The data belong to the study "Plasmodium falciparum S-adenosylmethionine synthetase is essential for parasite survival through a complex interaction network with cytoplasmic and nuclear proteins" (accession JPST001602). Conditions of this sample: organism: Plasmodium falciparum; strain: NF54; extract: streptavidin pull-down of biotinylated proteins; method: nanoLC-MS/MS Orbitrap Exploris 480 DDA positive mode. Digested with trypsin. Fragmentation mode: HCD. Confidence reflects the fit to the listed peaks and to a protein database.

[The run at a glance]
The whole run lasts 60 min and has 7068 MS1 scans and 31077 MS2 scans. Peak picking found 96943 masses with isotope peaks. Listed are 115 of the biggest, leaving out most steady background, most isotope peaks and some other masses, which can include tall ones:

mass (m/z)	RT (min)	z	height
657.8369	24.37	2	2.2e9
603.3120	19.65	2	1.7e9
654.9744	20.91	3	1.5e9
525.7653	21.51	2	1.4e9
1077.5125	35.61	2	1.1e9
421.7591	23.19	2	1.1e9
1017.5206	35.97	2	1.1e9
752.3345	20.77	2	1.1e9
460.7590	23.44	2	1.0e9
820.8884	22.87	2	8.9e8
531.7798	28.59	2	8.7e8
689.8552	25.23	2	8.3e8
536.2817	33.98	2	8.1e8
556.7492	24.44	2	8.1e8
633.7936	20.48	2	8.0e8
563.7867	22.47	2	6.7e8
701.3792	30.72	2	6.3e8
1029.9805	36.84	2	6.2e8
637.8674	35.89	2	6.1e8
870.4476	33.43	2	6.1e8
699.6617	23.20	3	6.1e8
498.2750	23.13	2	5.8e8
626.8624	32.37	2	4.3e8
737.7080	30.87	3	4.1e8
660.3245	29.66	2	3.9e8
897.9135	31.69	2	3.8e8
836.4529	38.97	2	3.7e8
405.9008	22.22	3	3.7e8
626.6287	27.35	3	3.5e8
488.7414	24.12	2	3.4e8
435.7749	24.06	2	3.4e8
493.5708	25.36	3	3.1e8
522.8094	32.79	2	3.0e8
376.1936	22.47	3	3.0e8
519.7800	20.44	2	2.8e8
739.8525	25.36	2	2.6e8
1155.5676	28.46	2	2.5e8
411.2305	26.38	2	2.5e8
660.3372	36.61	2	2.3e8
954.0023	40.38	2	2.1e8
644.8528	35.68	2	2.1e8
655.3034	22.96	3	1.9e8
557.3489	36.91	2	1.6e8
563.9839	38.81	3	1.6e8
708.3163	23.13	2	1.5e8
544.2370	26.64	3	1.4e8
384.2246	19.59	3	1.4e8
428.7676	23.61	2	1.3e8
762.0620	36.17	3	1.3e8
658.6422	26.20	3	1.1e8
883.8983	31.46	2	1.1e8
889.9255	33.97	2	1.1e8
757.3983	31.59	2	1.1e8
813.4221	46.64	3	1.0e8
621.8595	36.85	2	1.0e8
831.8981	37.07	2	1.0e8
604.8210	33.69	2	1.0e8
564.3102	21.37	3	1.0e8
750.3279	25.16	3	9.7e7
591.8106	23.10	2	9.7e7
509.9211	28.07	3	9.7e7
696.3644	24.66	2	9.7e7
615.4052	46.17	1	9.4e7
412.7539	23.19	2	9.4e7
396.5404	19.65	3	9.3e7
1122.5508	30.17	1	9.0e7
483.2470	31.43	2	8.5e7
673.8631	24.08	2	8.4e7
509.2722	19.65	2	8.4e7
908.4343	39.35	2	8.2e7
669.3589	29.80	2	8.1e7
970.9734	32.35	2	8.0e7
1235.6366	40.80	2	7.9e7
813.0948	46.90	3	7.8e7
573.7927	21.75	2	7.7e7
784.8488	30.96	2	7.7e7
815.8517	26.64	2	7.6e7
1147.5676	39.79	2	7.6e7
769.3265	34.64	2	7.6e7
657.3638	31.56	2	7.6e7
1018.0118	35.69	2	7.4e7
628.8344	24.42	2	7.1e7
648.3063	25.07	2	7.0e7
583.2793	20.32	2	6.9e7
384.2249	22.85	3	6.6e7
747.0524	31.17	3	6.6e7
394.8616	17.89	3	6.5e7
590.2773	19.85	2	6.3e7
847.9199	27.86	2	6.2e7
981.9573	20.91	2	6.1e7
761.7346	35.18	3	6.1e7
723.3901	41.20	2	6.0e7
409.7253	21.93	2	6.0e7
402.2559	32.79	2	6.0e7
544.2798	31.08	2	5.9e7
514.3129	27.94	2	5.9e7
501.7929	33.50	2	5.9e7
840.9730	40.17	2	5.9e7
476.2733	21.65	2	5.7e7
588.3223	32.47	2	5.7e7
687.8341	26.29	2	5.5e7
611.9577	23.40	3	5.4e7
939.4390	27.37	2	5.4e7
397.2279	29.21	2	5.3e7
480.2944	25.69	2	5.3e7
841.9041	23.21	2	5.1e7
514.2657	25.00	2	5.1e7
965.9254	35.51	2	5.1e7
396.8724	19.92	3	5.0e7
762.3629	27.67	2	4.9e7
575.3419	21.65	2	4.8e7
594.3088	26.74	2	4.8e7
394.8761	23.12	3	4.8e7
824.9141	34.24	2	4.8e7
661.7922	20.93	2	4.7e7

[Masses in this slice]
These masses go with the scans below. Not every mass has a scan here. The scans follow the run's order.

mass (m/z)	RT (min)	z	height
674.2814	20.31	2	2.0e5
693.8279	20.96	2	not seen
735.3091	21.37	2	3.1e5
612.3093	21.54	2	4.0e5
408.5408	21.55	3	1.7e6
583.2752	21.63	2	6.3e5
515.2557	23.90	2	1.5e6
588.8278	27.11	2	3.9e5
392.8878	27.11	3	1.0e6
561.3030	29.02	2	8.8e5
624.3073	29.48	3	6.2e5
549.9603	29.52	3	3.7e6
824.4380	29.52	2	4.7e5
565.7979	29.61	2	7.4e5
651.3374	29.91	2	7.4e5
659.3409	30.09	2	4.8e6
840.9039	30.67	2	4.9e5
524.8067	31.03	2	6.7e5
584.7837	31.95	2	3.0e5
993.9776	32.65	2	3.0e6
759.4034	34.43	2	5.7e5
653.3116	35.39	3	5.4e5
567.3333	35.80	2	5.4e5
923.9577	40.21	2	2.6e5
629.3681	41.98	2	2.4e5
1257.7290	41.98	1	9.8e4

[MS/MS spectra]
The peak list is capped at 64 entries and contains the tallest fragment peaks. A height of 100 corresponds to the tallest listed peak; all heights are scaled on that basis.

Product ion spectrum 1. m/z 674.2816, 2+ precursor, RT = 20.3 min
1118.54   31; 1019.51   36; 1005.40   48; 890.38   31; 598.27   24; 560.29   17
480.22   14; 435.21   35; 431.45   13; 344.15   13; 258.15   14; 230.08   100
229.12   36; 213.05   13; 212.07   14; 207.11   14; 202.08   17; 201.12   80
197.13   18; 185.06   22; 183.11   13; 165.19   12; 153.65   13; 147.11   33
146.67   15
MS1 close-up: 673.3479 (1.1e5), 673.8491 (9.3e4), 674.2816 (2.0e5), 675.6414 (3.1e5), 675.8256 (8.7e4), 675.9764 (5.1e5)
Assignments:
- y1, 147.11
- int(ID-CO), 201.12
- a2, 202.08
- b2-H2O, 212.07
- b2-NH3, 213.05
- int(ID), 229.12
- b2, 230.08
- y2-NH3, 258.15
- y3, 435.21
- y4, 598.27
- y6, 890.38
- y7, 1005.40
What it could be: {"DNIDEYYC[Carbamidomethyl]QK": 0.99}

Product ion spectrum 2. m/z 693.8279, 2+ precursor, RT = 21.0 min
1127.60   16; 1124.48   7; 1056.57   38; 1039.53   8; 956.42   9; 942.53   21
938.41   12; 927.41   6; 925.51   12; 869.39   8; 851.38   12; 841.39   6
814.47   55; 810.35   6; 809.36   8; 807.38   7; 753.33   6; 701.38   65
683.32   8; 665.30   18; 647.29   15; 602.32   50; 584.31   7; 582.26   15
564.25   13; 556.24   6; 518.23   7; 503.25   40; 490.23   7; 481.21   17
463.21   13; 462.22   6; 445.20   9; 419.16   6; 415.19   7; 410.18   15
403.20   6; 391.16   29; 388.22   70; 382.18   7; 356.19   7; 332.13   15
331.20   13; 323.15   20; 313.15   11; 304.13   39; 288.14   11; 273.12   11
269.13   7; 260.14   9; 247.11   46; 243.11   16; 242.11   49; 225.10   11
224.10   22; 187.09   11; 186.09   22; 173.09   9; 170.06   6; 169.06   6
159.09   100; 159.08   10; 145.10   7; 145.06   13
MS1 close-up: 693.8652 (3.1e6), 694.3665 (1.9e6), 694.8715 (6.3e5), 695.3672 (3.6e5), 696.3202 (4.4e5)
Assignments:
- b2-H2O, 247.11
- b3-H2O, 410.18
- b4, 556.24
- y5, 564.25
What it could be: {"YTYQLPGNESSK": 0.30, "something else": 0.70}

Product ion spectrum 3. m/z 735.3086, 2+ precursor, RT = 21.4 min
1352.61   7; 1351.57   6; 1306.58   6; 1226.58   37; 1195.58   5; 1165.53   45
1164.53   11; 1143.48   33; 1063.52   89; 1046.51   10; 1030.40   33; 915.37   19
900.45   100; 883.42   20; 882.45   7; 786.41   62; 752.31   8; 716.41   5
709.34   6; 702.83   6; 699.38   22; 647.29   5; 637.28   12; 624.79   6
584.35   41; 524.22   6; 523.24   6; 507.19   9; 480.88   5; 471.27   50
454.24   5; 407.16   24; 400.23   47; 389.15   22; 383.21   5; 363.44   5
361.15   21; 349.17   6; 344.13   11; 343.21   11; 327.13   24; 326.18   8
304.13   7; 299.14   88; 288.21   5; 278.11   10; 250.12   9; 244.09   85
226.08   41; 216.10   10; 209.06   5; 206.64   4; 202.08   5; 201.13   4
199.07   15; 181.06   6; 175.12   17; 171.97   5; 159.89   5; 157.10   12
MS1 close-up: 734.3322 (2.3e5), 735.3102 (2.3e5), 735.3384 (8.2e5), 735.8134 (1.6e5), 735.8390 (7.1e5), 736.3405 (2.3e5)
Assignments:
- a2, 299.14
- b2, 327.13
- y3, 349.17
- y9-NH3^2, 507.19
- y5, 523.24
- y6, 637.28
- y7, 752.31
- y8, 915.37
- y9, 1030.40
- y10, 1143.48
What it could be: {"YYIDYDNSSSDK": 0.99}

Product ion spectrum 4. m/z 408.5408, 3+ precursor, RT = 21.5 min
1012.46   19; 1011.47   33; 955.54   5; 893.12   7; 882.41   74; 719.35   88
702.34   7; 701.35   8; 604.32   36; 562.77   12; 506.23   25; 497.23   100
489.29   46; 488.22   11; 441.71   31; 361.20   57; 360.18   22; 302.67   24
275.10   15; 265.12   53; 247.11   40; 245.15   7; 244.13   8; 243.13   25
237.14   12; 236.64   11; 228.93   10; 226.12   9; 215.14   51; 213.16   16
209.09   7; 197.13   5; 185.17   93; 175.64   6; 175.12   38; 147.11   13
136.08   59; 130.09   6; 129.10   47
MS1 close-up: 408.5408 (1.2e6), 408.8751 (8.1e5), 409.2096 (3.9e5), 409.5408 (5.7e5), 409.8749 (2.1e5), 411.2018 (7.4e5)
Assignments:
- imm Y, 136.08
- y1, 175.12
- a2, 185.17
- b2, 213.16
- int(IE-CO), 215.14
- y3-NH3^2, 236.64
- int(IE), 243.13
- y3^2, 245.15
- y4^2, 302.67
- y5^2, 360.18
- y2, 361.20
- y6^2, 441.71
- y3, 489.29
- y7-H2O^2, 497.23
- y7^2, 506.23
- y8^2, 562.77
- y4, 604.32
- y5, 719.35
- y6, 882.41
- y7, 1011.47
What it could be: {"VIEYDDKWR": 0.99}

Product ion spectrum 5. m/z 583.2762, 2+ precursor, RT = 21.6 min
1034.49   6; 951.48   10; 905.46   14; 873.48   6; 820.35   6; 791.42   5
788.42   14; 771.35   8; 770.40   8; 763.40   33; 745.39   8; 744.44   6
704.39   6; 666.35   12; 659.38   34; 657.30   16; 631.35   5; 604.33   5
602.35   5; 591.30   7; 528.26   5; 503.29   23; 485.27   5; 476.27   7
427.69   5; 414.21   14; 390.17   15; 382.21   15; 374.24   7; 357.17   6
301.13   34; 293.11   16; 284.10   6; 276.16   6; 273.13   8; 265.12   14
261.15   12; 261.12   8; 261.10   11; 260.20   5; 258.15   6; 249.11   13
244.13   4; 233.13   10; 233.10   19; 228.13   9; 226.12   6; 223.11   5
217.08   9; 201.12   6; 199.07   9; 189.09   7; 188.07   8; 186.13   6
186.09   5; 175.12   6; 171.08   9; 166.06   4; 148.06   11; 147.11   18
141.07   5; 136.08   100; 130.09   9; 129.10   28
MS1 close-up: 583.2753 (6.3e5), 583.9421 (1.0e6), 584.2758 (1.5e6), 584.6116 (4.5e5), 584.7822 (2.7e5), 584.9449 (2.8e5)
Assignments:
- y1-H2O, 129.10
- y1-NH3, 130.09
- y1, 147.11
- a2, 233.10
- y2, 260.20
- y4, 476.27
- y5, 591.30
- y6, 704.39
- y7, 791.42
- y8, 905.46
- y9, 1034.49
What it could be: {"MENSIDSELK": 0.90}
Another precursor seems to contribute: YHINENTDPYEINK, charge 3, m/z 583.94; its peaks: y2 261.15, b2 301.13, y3 374.24, b3 414.21, b4 528.26, b5 657.30, y5 666.35, y6 763.40

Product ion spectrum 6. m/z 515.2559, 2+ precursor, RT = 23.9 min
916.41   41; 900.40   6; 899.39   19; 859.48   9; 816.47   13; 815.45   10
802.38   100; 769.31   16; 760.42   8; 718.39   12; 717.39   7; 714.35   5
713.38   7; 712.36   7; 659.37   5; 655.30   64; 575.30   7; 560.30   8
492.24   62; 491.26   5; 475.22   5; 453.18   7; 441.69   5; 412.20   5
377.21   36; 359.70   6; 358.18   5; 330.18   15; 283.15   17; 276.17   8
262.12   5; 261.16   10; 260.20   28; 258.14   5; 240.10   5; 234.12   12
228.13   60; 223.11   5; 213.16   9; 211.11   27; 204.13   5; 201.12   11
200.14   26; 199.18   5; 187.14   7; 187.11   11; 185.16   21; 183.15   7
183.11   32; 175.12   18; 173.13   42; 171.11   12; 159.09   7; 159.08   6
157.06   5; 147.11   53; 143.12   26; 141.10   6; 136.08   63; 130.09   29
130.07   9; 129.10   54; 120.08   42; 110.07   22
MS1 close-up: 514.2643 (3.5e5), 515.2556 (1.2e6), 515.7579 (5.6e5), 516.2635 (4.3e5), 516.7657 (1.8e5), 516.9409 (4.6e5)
Assignments:
- imm F, 120.08
- imm Y, 136.08
- y1, 175.12
- a2, 200.14
- b2-NH3, 211.11
- b2, 228.13
- int(NF-CO), 234.12
- int(NF), 262.12
- y2, 276.17
- b3-NH3, 358.18
- y3, 377.21
- y4, 492.24
- y5, 655.30
- y6, 802.38
- y7-NH3, 899.39
- y7, 916.41
What it could be: {"LNFYDTTR": 0.99}

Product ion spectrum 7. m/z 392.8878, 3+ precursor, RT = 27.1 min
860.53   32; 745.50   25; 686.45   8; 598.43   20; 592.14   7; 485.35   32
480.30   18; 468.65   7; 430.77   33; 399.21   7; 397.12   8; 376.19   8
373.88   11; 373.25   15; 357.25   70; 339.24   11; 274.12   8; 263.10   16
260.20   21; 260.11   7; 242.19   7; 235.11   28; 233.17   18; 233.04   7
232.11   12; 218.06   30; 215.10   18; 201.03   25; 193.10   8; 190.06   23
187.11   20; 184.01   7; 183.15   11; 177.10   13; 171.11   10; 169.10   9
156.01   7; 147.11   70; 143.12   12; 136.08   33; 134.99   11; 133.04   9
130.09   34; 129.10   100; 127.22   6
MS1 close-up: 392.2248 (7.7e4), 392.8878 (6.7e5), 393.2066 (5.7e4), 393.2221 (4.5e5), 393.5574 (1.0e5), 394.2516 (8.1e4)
Assignments:
- y1-H2O, 129.10
- y1-NH3, 130.09
- imm C(cam), 133.04
- y1, 147.11
- int(VD-CO), 187.11
- a2, 190.06
- int(VD), 215.10
- b2, 218.06
- int(C[Carbamidomethyl]V-CO), 232.11
- int(DF-CO), 235.11
- y2-H2O, 242.19
- int(C[Carbamidomethyl]V), 260.11
- y2, 260.20
- int(DF), 263.10
- y3-H2O, 339.24
- y3, 357.25
- y6^2, 373.25
- y9^3, 373.88
- int(DFI), 376.19
- y7^2, 430.77
- y8^2, 480.30
- y4, 485.35
- y5, 598.43
- y6, 745.50
- y7, 860.53
What it could be: {"GC[Carbamidomethyl]VDFIKPLK": 0.99}

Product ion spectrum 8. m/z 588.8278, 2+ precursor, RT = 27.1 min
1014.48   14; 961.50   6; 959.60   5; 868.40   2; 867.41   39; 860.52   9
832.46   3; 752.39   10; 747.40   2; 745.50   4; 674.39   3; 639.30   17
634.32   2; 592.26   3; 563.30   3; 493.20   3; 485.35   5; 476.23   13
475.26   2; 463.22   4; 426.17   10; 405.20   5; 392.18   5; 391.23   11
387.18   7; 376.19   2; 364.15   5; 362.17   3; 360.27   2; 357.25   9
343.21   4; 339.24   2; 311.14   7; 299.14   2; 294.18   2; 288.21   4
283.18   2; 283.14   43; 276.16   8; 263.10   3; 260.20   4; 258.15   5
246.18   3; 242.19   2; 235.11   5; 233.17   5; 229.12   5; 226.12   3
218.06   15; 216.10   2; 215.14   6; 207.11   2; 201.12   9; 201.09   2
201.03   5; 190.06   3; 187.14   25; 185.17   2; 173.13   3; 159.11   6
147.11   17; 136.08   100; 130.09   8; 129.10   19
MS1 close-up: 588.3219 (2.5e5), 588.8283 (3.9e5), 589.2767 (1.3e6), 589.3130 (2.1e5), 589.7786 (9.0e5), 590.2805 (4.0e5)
The same neutral mass as scan 7, in a different charge state and at about the same time. The peaks in common include scan 7's b2, y1, y2, y3, y4, y6 and y7.
Assignments:
- y1-H2O, 129.10
- y1-NH3, 130.09
- y1, 147.11
- a2, 190.06
- b2, 218.06
- y2-H2O, 242.19
- y2, 260.20
- y3-H2O, 339.24
- y3, 357.25
- y4, 485.35
- y6, 745.50
- y7, 860.52
- y8, 959.60
What it could be: {"GC[Carbamidomethyl]VDFIKPLK": 0.90}
Another precursor seems to contribute: YFDIYAEEK, charge 2, m/z 589.28; its peaks: y2 276.16, b2 311.14, y3 405.20, b3 426.17, y4 476.23, y5 639.30, y6 752.39, y7 867.41, y8 1014.48

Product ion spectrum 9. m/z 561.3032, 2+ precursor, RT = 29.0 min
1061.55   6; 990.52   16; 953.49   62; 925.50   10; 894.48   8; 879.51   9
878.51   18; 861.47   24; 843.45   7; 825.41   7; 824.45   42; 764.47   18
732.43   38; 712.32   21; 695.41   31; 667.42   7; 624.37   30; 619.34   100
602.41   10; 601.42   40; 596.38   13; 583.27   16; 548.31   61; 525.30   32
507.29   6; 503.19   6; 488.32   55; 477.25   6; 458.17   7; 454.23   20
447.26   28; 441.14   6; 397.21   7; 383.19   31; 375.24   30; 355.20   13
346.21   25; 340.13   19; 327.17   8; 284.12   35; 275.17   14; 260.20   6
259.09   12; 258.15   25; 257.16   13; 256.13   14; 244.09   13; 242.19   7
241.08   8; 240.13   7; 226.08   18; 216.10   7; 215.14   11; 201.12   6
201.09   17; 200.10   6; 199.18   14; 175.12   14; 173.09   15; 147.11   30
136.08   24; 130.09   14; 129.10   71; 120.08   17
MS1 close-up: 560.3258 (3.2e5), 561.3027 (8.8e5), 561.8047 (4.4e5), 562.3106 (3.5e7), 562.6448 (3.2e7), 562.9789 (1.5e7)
Assignments:
- imm Y, 136.08
- y1, 175.12
- a2, 216.10
- b2-H2O, 226.08
- b2, 244.09
- b3-H2O, 340.13
- y3, 375.24
- y4, 488.32
- b4-H2O, 503.19
- y6, 764.47
- y7, 878.51
What it could be: {"ENNYIISLR": 0.98}

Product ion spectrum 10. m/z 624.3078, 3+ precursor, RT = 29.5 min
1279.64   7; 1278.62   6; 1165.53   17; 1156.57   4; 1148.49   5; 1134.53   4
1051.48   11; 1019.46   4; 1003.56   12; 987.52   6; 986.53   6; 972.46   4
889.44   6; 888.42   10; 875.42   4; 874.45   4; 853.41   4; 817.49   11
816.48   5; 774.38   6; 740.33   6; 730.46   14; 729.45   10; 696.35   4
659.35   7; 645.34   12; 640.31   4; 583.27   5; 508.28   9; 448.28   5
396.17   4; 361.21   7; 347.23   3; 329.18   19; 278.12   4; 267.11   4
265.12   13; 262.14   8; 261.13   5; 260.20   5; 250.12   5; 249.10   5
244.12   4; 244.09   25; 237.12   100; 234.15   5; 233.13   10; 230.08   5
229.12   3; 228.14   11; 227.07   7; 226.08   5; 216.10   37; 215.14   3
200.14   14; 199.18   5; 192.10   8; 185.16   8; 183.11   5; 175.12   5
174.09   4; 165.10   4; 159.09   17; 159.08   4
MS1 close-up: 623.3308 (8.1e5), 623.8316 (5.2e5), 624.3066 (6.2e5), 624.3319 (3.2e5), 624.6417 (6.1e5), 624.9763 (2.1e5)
Assignments:
- a2, 237.12
- y2, 262.14
- b2, 265.12
- int(TNL), 329.18
- y3, 361.21
- y4, 508.28
- y9^2, 583.27
- y5, 645.34
- y11^2, 696.35
- y6, 774.38
- y7, 888.42
- y8, 1051.48
- y9-NH3, 1148.49
- y9, 1165.53
- y10, 1278.62
What it could be: {"TYTNLLNYNEHFVDK": 0.99}

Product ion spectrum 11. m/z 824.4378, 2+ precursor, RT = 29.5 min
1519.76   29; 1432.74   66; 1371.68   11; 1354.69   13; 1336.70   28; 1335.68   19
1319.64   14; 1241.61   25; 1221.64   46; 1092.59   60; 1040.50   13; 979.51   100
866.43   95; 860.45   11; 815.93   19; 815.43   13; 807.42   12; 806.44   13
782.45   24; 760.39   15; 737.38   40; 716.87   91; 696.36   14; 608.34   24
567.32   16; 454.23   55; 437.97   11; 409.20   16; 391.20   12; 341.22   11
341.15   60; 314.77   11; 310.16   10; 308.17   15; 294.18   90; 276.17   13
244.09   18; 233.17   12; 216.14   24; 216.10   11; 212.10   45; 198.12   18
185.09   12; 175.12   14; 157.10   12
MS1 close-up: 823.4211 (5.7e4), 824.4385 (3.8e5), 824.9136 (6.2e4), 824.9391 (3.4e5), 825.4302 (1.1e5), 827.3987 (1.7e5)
Assignments:
- int(SP-CO), 157.10
- int(SP), 185.09
- b2-H2O, 198.12
- int(PN), 212.10
- int(NE-CO), 216.10
- b2, 216.14
- int(NE), 244.09
- y2-H2O, 276.17
- y2, 294.18
- int(PNE), 341.15
- int(PNEL), 454.23
- y5, 608.34
- int(PNELIE), 696.36
- y12^2, 716.87
- y6, 737.38
- y13^2, 760.39
- b7, 782.45
- precursor-H2O^2, 815.43
- precursor-NH3^2, 815.93
- y7, 866.43
- y8, 979.51
- y9, 1092.59
- y10, 1221.64
- b11, 1241.61
- y11, 1335.68
- b12-H2O, 1336.70
- b12, 1354.69
- y12, 1432.74
- y13, 1519.76
What it could be: {"KSPNELIEENSIFK": 0.99}

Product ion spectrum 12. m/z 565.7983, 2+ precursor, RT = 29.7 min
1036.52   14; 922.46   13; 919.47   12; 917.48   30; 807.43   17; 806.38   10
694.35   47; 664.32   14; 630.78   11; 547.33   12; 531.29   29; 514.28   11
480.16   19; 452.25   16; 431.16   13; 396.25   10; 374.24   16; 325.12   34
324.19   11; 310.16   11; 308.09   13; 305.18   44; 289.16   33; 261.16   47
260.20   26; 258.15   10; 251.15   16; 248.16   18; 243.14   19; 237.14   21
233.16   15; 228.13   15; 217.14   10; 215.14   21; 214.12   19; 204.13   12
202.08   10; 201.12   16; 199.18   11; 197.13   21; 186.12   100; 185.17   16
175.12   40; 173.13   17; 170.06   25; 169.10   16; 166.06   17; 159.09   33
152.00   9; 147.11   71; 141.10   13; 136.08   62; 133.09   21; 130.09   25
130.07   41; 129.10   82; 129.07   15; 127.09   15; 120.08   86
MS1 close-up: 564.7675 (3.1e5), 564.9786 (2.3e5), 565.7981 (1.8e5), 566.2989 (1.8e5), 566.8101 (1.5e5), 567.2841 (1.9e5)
Assignments: no assignments
What it could be: no reliable match

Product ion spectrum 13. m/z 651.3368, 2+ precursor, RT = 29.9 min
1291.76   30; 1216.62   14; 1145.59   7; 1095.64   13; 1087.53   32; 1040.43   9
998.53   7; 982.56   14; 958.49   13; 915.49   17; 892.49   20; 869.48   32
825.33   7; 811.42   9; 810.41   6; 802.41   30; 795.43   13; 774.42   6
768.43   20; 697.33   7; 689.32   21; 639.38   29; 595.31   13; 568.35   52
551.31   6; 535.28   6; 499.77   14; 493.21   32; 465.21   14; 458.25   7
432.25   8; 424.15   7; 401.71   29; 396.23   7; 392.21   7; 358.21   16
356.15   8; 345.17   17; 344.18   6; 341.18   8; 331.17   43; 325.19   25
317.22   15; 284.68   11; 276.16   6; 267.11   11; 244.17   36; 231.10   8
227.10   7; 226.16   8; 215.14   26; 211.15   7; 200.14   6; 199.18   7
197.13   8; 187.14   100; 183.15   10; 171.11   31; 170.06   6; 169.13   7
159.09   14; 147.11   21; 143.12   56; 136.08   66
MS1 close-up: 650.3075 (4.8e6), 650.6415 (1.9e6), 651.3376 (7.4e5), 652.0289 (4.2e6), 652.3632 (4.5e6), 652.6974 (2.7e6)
Assignments:
- imm Y, 136.08
- y1, 147.11
- a2, 187.14
- b2-H2O, 197.13
- b2, 215.14
- y3, 317.22
- b3, 344.18
- y4, 432.25
- y5, 595.31
- y7, 795.43
- y8, 958.49
- y9, 1087.53
What it could be: {"TIEYSLYDGIK": 0.99}
Another precursor seems to contribute: VAPEEHPVLLTEAPLNPK, charge 3, m/z 652.03; its peaks: b2 171.11, y2 244.17, y3 358.21, y5 568.35, y6 639.38, y7 768.43, y8 869.48, y9 982.56, y10 1095.64, y12 1291.76

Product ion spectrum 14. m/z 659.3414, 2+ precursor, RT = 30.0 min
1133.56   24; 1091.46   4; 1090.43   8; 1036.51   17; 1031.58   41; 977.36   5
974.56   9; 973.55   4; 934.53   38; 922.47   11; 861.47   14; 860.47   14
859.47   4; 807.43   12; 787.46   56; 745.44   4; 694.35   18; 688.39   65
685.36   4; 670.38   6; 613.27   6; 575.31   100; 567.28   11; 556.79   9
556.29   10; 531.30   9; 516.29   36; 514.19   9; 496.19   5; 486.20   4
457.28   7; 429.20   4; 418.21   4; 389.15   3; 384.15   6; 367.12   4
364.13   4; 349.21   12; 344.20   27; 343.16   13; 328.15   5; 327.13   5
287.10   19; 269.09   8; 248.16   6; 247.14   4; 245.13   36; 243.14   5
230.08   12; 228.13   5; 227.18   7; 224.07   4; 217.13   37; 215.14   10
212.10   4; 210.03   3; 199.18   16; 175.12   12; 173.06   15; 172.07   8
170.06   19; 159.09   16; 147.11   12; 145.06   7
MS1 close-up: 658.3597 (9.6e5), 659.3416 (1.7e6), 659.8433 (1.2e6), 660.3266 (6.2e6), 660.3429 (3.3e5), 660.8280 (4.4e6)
Assignments:
- a2, 145.06
- y1, 147.11
- int(GN), 172.07
- b2, 173.06
- int(NP), 212.10
- int(PF-CO), 217.13
- int(PF), 245.13
- int(FV), 247.14
- y2, 248.16
- b3-H2O, 269.09
- b3, 287.10
- int(PET), 328.15
- int(PFV), 344.20
- y3, 349.21
- b4-NH3, 367.12
- b4, 384.15
- int(PETT), 429.20
- int(PFVL), 457.28
- b5-NH3, 514.19
- y9^2, 516.29
- y5, 575.31
- b6-NH3, 613.27
- y6-H2O, 670.38
- y6, 688.39
- y7, 787.46
- y8, 934.53
- y9, 1031.58
What it could be: {"DGNPFVLPETTK": 0.99}
Another precursor seems to contribute: WPNDLYLQDR, charge 2, m/z 660.32; its peaks: y1 175.12, y3 418.21, y5 694.35, y6 807.43, y7 922.47, y8 1036.51, y9 1133.56

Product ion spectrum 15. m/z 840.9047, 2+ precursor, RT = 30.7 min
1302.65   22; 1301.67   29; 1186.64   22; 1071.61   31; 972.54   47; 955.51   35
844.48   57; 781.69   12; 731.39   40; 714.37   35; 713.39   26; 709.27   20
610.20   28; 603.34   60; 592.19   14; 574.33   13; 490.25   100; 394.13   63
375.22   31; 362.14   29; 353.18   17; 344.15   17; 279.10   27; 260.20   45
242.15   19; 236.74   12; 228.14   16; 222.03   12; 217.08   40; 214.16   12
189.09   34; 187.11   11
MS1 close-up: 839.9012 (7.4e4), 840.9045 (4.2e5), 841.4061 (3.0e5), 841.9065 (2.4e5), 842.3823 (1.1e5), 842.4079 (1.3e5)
Assignments:
- a2, 189.09
- int(QI-CO), 214.16
- b2, 217.08
- int(VQ), 228.14
- int(QI), 242.15
- y2, 260.20
- int(YD), 279.10
- int(IN[Deamidated]D), 344.15
- b3-H2O, 362.14
- y3, 375.22
- int(YDD), 394.13
- y4, 490.25
- b5-H2O, 592.19
- y5, 603.34
- b5, 610.20
- b6, 709.27
- y6-H2O, 713.39
- y6-NH3, 714.37
- y6, 731.39
- y7, 844.48
- y8-NH3, 955.51
- y8, 972.54
- y9, 1071.61
- y10, 1186.64
- y11, 1301.67
What it could be: {"DTYDDVQIQIN[Deamidated]DLK": 0.99}

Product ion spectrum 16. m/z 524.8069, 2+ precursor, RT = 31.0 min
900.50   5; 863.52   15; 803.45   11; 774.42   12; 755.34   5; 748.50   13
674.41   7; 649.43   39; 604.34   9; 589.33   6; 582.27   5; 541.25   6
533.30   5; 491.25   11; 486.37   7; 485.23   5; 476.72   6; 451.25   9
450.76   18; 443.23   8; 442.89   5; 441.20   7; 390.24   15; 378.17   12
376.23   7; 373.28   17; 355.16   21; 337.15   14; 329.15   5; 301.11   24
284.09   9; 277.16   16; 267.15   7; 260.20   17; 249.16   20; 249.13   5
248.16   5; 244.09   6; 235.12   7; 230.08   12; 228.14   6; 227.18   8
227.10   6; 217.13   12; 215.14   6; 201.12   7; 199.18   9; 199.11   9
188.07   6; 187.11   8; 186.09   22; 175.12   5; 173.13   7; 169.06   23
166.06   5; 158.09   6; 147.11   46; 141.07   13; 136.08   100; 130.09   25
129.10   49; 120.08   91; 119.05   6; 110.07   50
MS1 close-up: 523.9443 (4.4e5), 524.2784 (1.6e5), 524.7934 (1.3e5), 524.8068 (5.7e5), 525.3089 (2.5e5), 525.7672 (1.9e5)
Assignments:
- y1-H2O, 129.10
- y1-NH3, 130.09
- imm Y, 136.08
- y1, 147.11
- a2, 158.09
- b2-NH3, 169.06
- b2, 186.09
- y2, 260.20
- b3-NH3, 284.09
- b3, 301.11
- y3, 373.28
- int(VYI), 376.23
- int(DVY), 378.17
- int(YIL), 390.24
- y4, 486.37
- int(DVYI), 491.25
- y5, 649.43
- y6, 748.50
- y7, 863.52
What it could be: {"ANDVYILIK": 0.99}

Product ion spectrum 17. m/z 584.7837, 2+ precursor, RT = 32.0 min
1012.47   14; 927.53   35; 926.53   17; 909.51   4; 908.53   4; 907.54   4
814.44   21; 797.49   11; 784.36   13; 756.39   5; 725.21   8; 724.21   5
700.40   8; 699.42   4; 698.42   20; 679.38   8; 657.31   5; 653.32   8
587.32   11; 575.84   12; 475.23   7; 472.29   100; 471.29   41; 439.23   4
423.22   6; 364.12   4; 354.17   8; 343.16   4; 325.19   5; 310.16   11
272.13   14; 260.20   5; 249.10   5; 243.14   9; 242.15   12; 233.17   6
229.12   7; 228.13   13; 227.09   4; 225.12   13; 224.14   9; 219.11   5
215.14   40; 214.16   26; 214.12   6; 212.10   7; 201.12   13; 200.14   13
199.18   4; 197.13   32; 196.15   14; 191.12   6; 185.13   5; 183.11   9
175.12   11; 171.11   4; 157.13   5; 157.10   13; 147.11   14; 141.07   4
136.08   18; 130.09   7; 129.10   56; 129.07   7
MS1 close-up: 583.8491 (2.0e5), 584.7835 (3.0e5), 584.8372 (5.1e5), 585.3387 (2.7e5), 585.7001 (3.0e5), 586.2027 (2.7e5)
Assignments:
- a2, 129.10
- y1-NH3, 130.09
- y1, 147.11
- b2, 157.10
- b3, 272.13
- y3, 423.22
- y5, 653.32
- y6, 784.36
- y8, 1012.47
What it could be: {"GVDLMTEFEK": 0.99}

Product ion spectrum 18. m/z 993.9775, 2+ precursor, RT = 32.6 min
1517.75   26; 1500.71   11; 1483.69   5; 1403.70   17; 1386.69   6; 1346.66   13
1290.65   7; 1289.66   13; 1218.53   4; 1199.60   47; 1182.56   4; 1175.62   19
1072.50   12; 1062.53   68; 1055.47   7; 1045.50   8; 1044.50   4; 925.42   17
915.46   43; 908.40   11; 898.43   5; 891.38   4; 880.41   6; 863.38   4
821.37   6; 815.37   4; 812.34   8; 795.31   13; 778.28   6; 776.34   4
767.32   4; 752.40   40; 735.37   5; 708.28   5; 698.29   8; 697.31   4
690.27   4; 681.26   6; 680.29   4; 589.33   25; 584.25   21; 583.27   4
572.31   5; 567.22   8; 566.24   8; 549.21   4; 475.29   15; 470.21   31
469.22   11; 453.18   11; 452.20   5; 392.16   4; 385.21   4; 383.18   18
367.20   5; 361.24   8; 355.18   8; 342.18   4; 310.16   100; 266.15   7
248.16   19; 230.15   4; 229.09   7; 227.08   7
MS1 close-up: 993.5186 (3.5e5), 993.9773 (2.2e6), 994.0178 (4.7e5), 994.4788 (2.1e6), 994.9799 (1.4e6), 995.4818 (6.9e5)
Assignments:
- int(NN), 229.09
- y2-H2O, 230.15
- y2, 248.16
- int(NNI), 342.18
- y3, 361.24
- int(YNN), 392.16
- b2-H2O, 452.20
- b2-NH3, 453.18
- int(K[Biotin]N), 469.22
- b2, 470.21
- y4, 475.29
- b3-H2O, 566.24
- b3-NH3, 567.22
- y5-NH3, 572.31
- int(K[Biotin]NN), 583.27
- b3, 584.25
- y5, 589.33
- b4-H2O, 680.29
- b4-NH3, 681.26
- int(K[Biotin]NNN), 697.31
- b4, 698.29
- y6-NH3, 735.37
- y6, 752.40
- b5-NH3, 795.31
- b5, 812.34
- y7-NH3, 898.43
- b6-NH3, 908.40
- y7, 915.46
- b6, 925.42
- y8-NH3, 1045.50
- b7-NH3, 1055.47
- y8, 1062.53
- b7, 1072.50
- y9, 1175.62
- b8-NH3, 1218.53
- y10, 1289.66
- y11-NH3, 1386.69
- y11, 1403.70
- y12-NH3, 1500.71
- y12, 1517.75
What it could be: {"DK[Biotin]NNNIFYYNNLTK": 0.90}

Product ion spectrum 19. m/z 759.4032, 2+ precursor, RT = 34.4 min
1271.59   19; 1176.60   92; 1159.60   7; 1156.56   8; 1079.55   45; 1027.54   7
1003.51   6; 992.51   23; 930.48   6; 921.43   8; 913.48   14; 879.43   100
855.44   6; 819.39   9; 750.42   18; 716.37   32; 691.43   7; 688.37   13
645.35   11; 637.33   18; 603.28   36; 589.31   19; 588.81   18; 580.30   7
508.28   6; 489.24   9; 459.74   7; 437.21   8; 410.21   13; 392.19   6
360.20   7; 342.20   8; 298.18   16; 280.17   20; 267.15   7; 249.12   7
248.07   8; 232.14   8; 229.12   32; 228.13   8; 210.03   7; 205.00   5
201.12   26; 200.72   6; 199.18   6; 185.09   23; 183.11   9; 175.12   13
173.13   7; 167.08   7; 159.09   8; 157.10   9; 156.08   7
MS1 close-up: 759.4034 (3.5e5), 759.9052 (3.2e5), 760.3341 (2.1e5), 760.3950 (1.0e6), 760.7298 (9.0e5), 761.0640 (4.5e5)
Assignments:
- int(PS-CO), 157.10
- int(PS-H2O), 167.08
- y1, 175.12
- int(PS), 185.09
- a2, 201.12
- int(LN), 228.13
- b2, 229.12
- y2, 232.14
- int(LPS-H2O), 280.17
- int(LPS), 298.18
- b3, 342.20
- y3, 360.20
- y4, 489.24
- b5-H2O, 508.28
- y10-NH3^2, 580.30
- y10^2, 588.81
- y10^2 M+1, 589.31
- y5, 603.28
- y11^2, 645.35
- int(PSIYLN), 688.37
- y6, 716.37
- y7, 879.43
- y8, 992.51
- y9, 1079.55
- y10, 1176.60
What it could be: {"LDLPSIYLNEQGR": 0.99}

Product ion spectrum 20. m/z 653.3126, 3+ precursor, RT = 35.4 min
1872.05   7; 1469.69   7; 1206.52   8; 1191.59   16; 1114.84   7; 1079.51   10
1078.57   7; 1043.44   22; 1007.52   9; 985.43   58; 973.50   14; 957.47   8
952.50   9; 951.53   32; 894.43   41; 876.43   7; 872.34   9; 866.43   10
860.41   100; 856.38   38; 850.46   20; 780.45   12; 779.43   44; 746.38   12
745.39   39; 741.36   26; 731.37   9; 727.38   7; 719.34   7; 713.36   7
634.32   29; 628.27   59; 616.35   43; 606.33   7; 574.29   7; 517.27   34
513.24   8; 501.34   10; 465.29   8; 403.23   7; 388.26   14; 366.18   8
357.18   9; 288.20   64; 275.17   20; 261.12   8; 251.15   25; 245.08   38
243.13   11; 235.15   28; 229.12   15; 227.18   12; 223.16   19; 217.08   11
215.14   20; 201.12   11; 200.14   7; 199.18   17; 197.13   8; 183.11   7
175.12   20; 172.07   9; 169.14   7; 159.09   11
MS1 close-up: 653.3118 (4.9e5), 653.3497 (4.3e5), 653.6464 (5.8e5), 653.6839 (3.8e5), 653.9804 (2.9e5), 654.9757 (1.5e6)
Assignments:
- y1, 175.12
- int(ID-CO), 201.12
- int(EI-CO), 215.14
- int(DE-CO), 217.08
- a2, 223.16
- int(ID), 229.12
- int(EI), 243.13
- int(DE), 245.08
- b2, 251.15
- y2, 288.20
- b3, 366.18
- y3, 403.23
- b4, 513.24
- y4, 517.27
- b5, 628.27
- a6, 713.36
- y6-H2O, 727.38
- b6, 741.36
- y6, 745.39
- b7, 856.38
- y7, 860.41
- y8, 973.50
- b8, 985.43
What it could be: {"HIDFDIDEIDEVNDLR": 0.99}
Another precursor seems to contribute: KVNYEPYLTAYDLIGAK, charge 3, m/z 653.35; its peaks: y3 275.17, y4 388.26, y5 501.34, b5 634.32, b6 731.37, y7 779.43, b7 894.43

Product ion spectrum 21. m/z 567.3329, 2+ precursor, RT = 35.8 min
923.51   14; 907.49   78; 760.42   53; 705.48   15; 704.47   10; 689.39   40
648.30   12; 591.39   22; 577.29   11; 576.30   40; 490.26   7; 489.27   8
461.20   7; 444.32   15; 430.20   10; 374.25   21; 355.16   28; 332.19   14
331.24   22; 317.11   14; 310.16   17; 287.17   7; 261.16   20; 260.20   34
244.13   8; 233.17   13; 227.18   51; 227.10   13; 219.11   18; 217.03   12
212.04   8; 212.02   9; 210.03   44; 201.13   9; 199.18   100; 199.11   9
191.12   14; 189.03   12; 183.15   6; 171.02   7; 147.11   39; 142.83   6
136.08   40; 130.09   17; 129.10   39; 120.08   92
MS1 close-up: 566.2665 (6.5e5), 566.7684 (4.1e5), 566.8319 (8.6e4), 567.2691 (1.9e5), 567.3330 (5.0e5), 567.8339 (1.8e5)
Assignments:
- imm F, 120.08
- y1-H2O, 129.10
- y1-NH3, 130.09
- y1, 147.11
- int(FA-CO), 191.12
- a2, 199.18
- int(IS), 201.13
- int(FA), 219.11
- b2, 227.18
- int(LF-CO), 233.17
- y2, 260.20
- int(LF), 261.16
- int(SND), 317.11
- b3, 374.25
- int(ISND), 430.20
- y4, 489.27
- y5, 576.30
- y6, 689.39
- y7, 760.42
- y8, 907.49
What it could be: {"LLFAISNDLK": 0.99}

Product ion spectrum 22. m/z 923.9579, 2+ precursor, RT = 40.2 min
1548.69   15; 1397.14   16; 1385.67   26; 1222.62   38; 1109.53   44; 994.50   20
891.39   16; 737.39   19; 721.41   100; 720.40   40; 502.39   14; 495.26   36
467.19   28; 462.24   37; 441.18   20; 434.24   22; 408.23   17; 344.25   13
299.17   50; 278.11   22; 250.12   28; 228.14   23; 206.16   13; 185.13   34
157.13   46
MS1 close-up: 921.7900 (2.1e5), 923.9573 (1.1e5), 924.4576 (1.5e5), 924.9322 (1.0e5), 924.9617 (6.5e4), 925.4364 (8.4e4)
Assignments:
- a2, 157.13
- b2, 185.13
- int(LN), 228.14
- int(NY-CO), 250.12
- int(NY), 278.11
- b3, 299.17
- y3, 408.23
- a4, 434.24
- int(NYY), 441.18
- b4, 462.24
- y4, 495.26
- y6, 737.39
- y8, 994.50
- y9, 1109.53
- y10, 1222.62
- y11, 1385.67
What it could be: {"ALNYYIDAWEISNFK": 0.99}

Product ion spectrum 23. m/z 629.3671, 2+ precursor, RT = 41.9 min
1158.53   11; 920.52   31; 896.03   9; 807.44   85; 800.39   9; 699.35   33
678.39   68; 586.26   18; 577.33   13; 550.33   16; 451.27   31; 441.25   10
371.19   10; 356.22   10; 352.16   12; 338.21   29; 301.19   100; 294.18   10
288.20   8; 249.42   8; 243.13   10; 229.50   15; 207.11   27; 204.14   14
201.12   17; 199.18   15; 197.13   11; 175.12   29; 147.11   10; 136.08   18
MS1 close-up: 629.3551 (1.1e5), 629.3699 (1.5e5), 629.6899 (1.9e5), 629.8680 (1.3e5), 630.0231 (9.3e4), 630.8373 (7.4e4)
Assignments:
- imm Y, 136.08
- y1, 175.12
- a2, 197.13
- b2-H2O, 207.11
- int(LE), 243.13
- y2, 288.20
- b3, 338.21
- int(LLE), 356.22
- y4, 550.33
- y5, 678.39
- y6, 807.44
- y7, 920.52
What it could be: {"[Gln->pyro-Glu]-QILLEQVYIR": 0.99}

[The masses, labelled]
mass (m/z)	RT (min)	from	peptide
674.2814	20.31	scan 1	DNIDEYYC[Carbamidomethyl]QK
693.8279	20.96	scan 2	YTYQLPGNESSK (only a guess)
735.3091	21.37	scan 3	YYIDYDNSSSDK
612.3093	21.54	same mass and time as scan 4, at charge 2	VIEYDDKWR
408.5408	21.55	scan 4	VIEYDDKWR
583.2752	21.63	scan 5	MENSIDSELK
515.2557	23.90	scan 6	LNFYDTTR
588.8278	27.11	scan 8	GC[Carbamidomethyl]VDFIKPLK
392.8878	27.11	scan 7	GC[Carbamidomethyl]VDFIKPLK
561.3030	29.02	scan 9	ENNYIISLR
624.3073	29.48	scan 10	TYTNLLNYNEHFVDK
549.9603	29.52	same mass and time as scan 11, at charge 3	KSPNELIEENSIFK
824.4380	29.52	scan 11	KSPNELIEENSIFK
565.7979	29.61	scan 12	unknown
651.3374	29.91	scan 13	TIEYSLYDGIK
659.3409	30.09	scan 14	DGNPFVLPETTK
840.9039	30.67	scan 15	DTYDDVQIQIN[Deamidated]DLK
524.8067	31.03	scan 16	ANDVYILIK
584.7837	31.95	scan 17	GVDLMTEFEK
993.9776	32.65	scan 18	DK[Biotin]NNNIFYYNNLTK
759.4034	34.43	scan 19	LDLPSIYLNEQGR
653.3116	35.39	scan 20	HIDFDIDEIDEVNDLR
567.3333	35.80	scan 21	LLFAISNDLK
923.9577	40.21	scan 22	ALNYYIDAWEISNFK
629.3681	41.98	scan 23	[Gln->pyro-Glu]-QILLEQVYIR
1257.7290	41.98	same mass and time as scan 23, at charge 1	[Gln->pyro-Glu]-QILLEQVYIR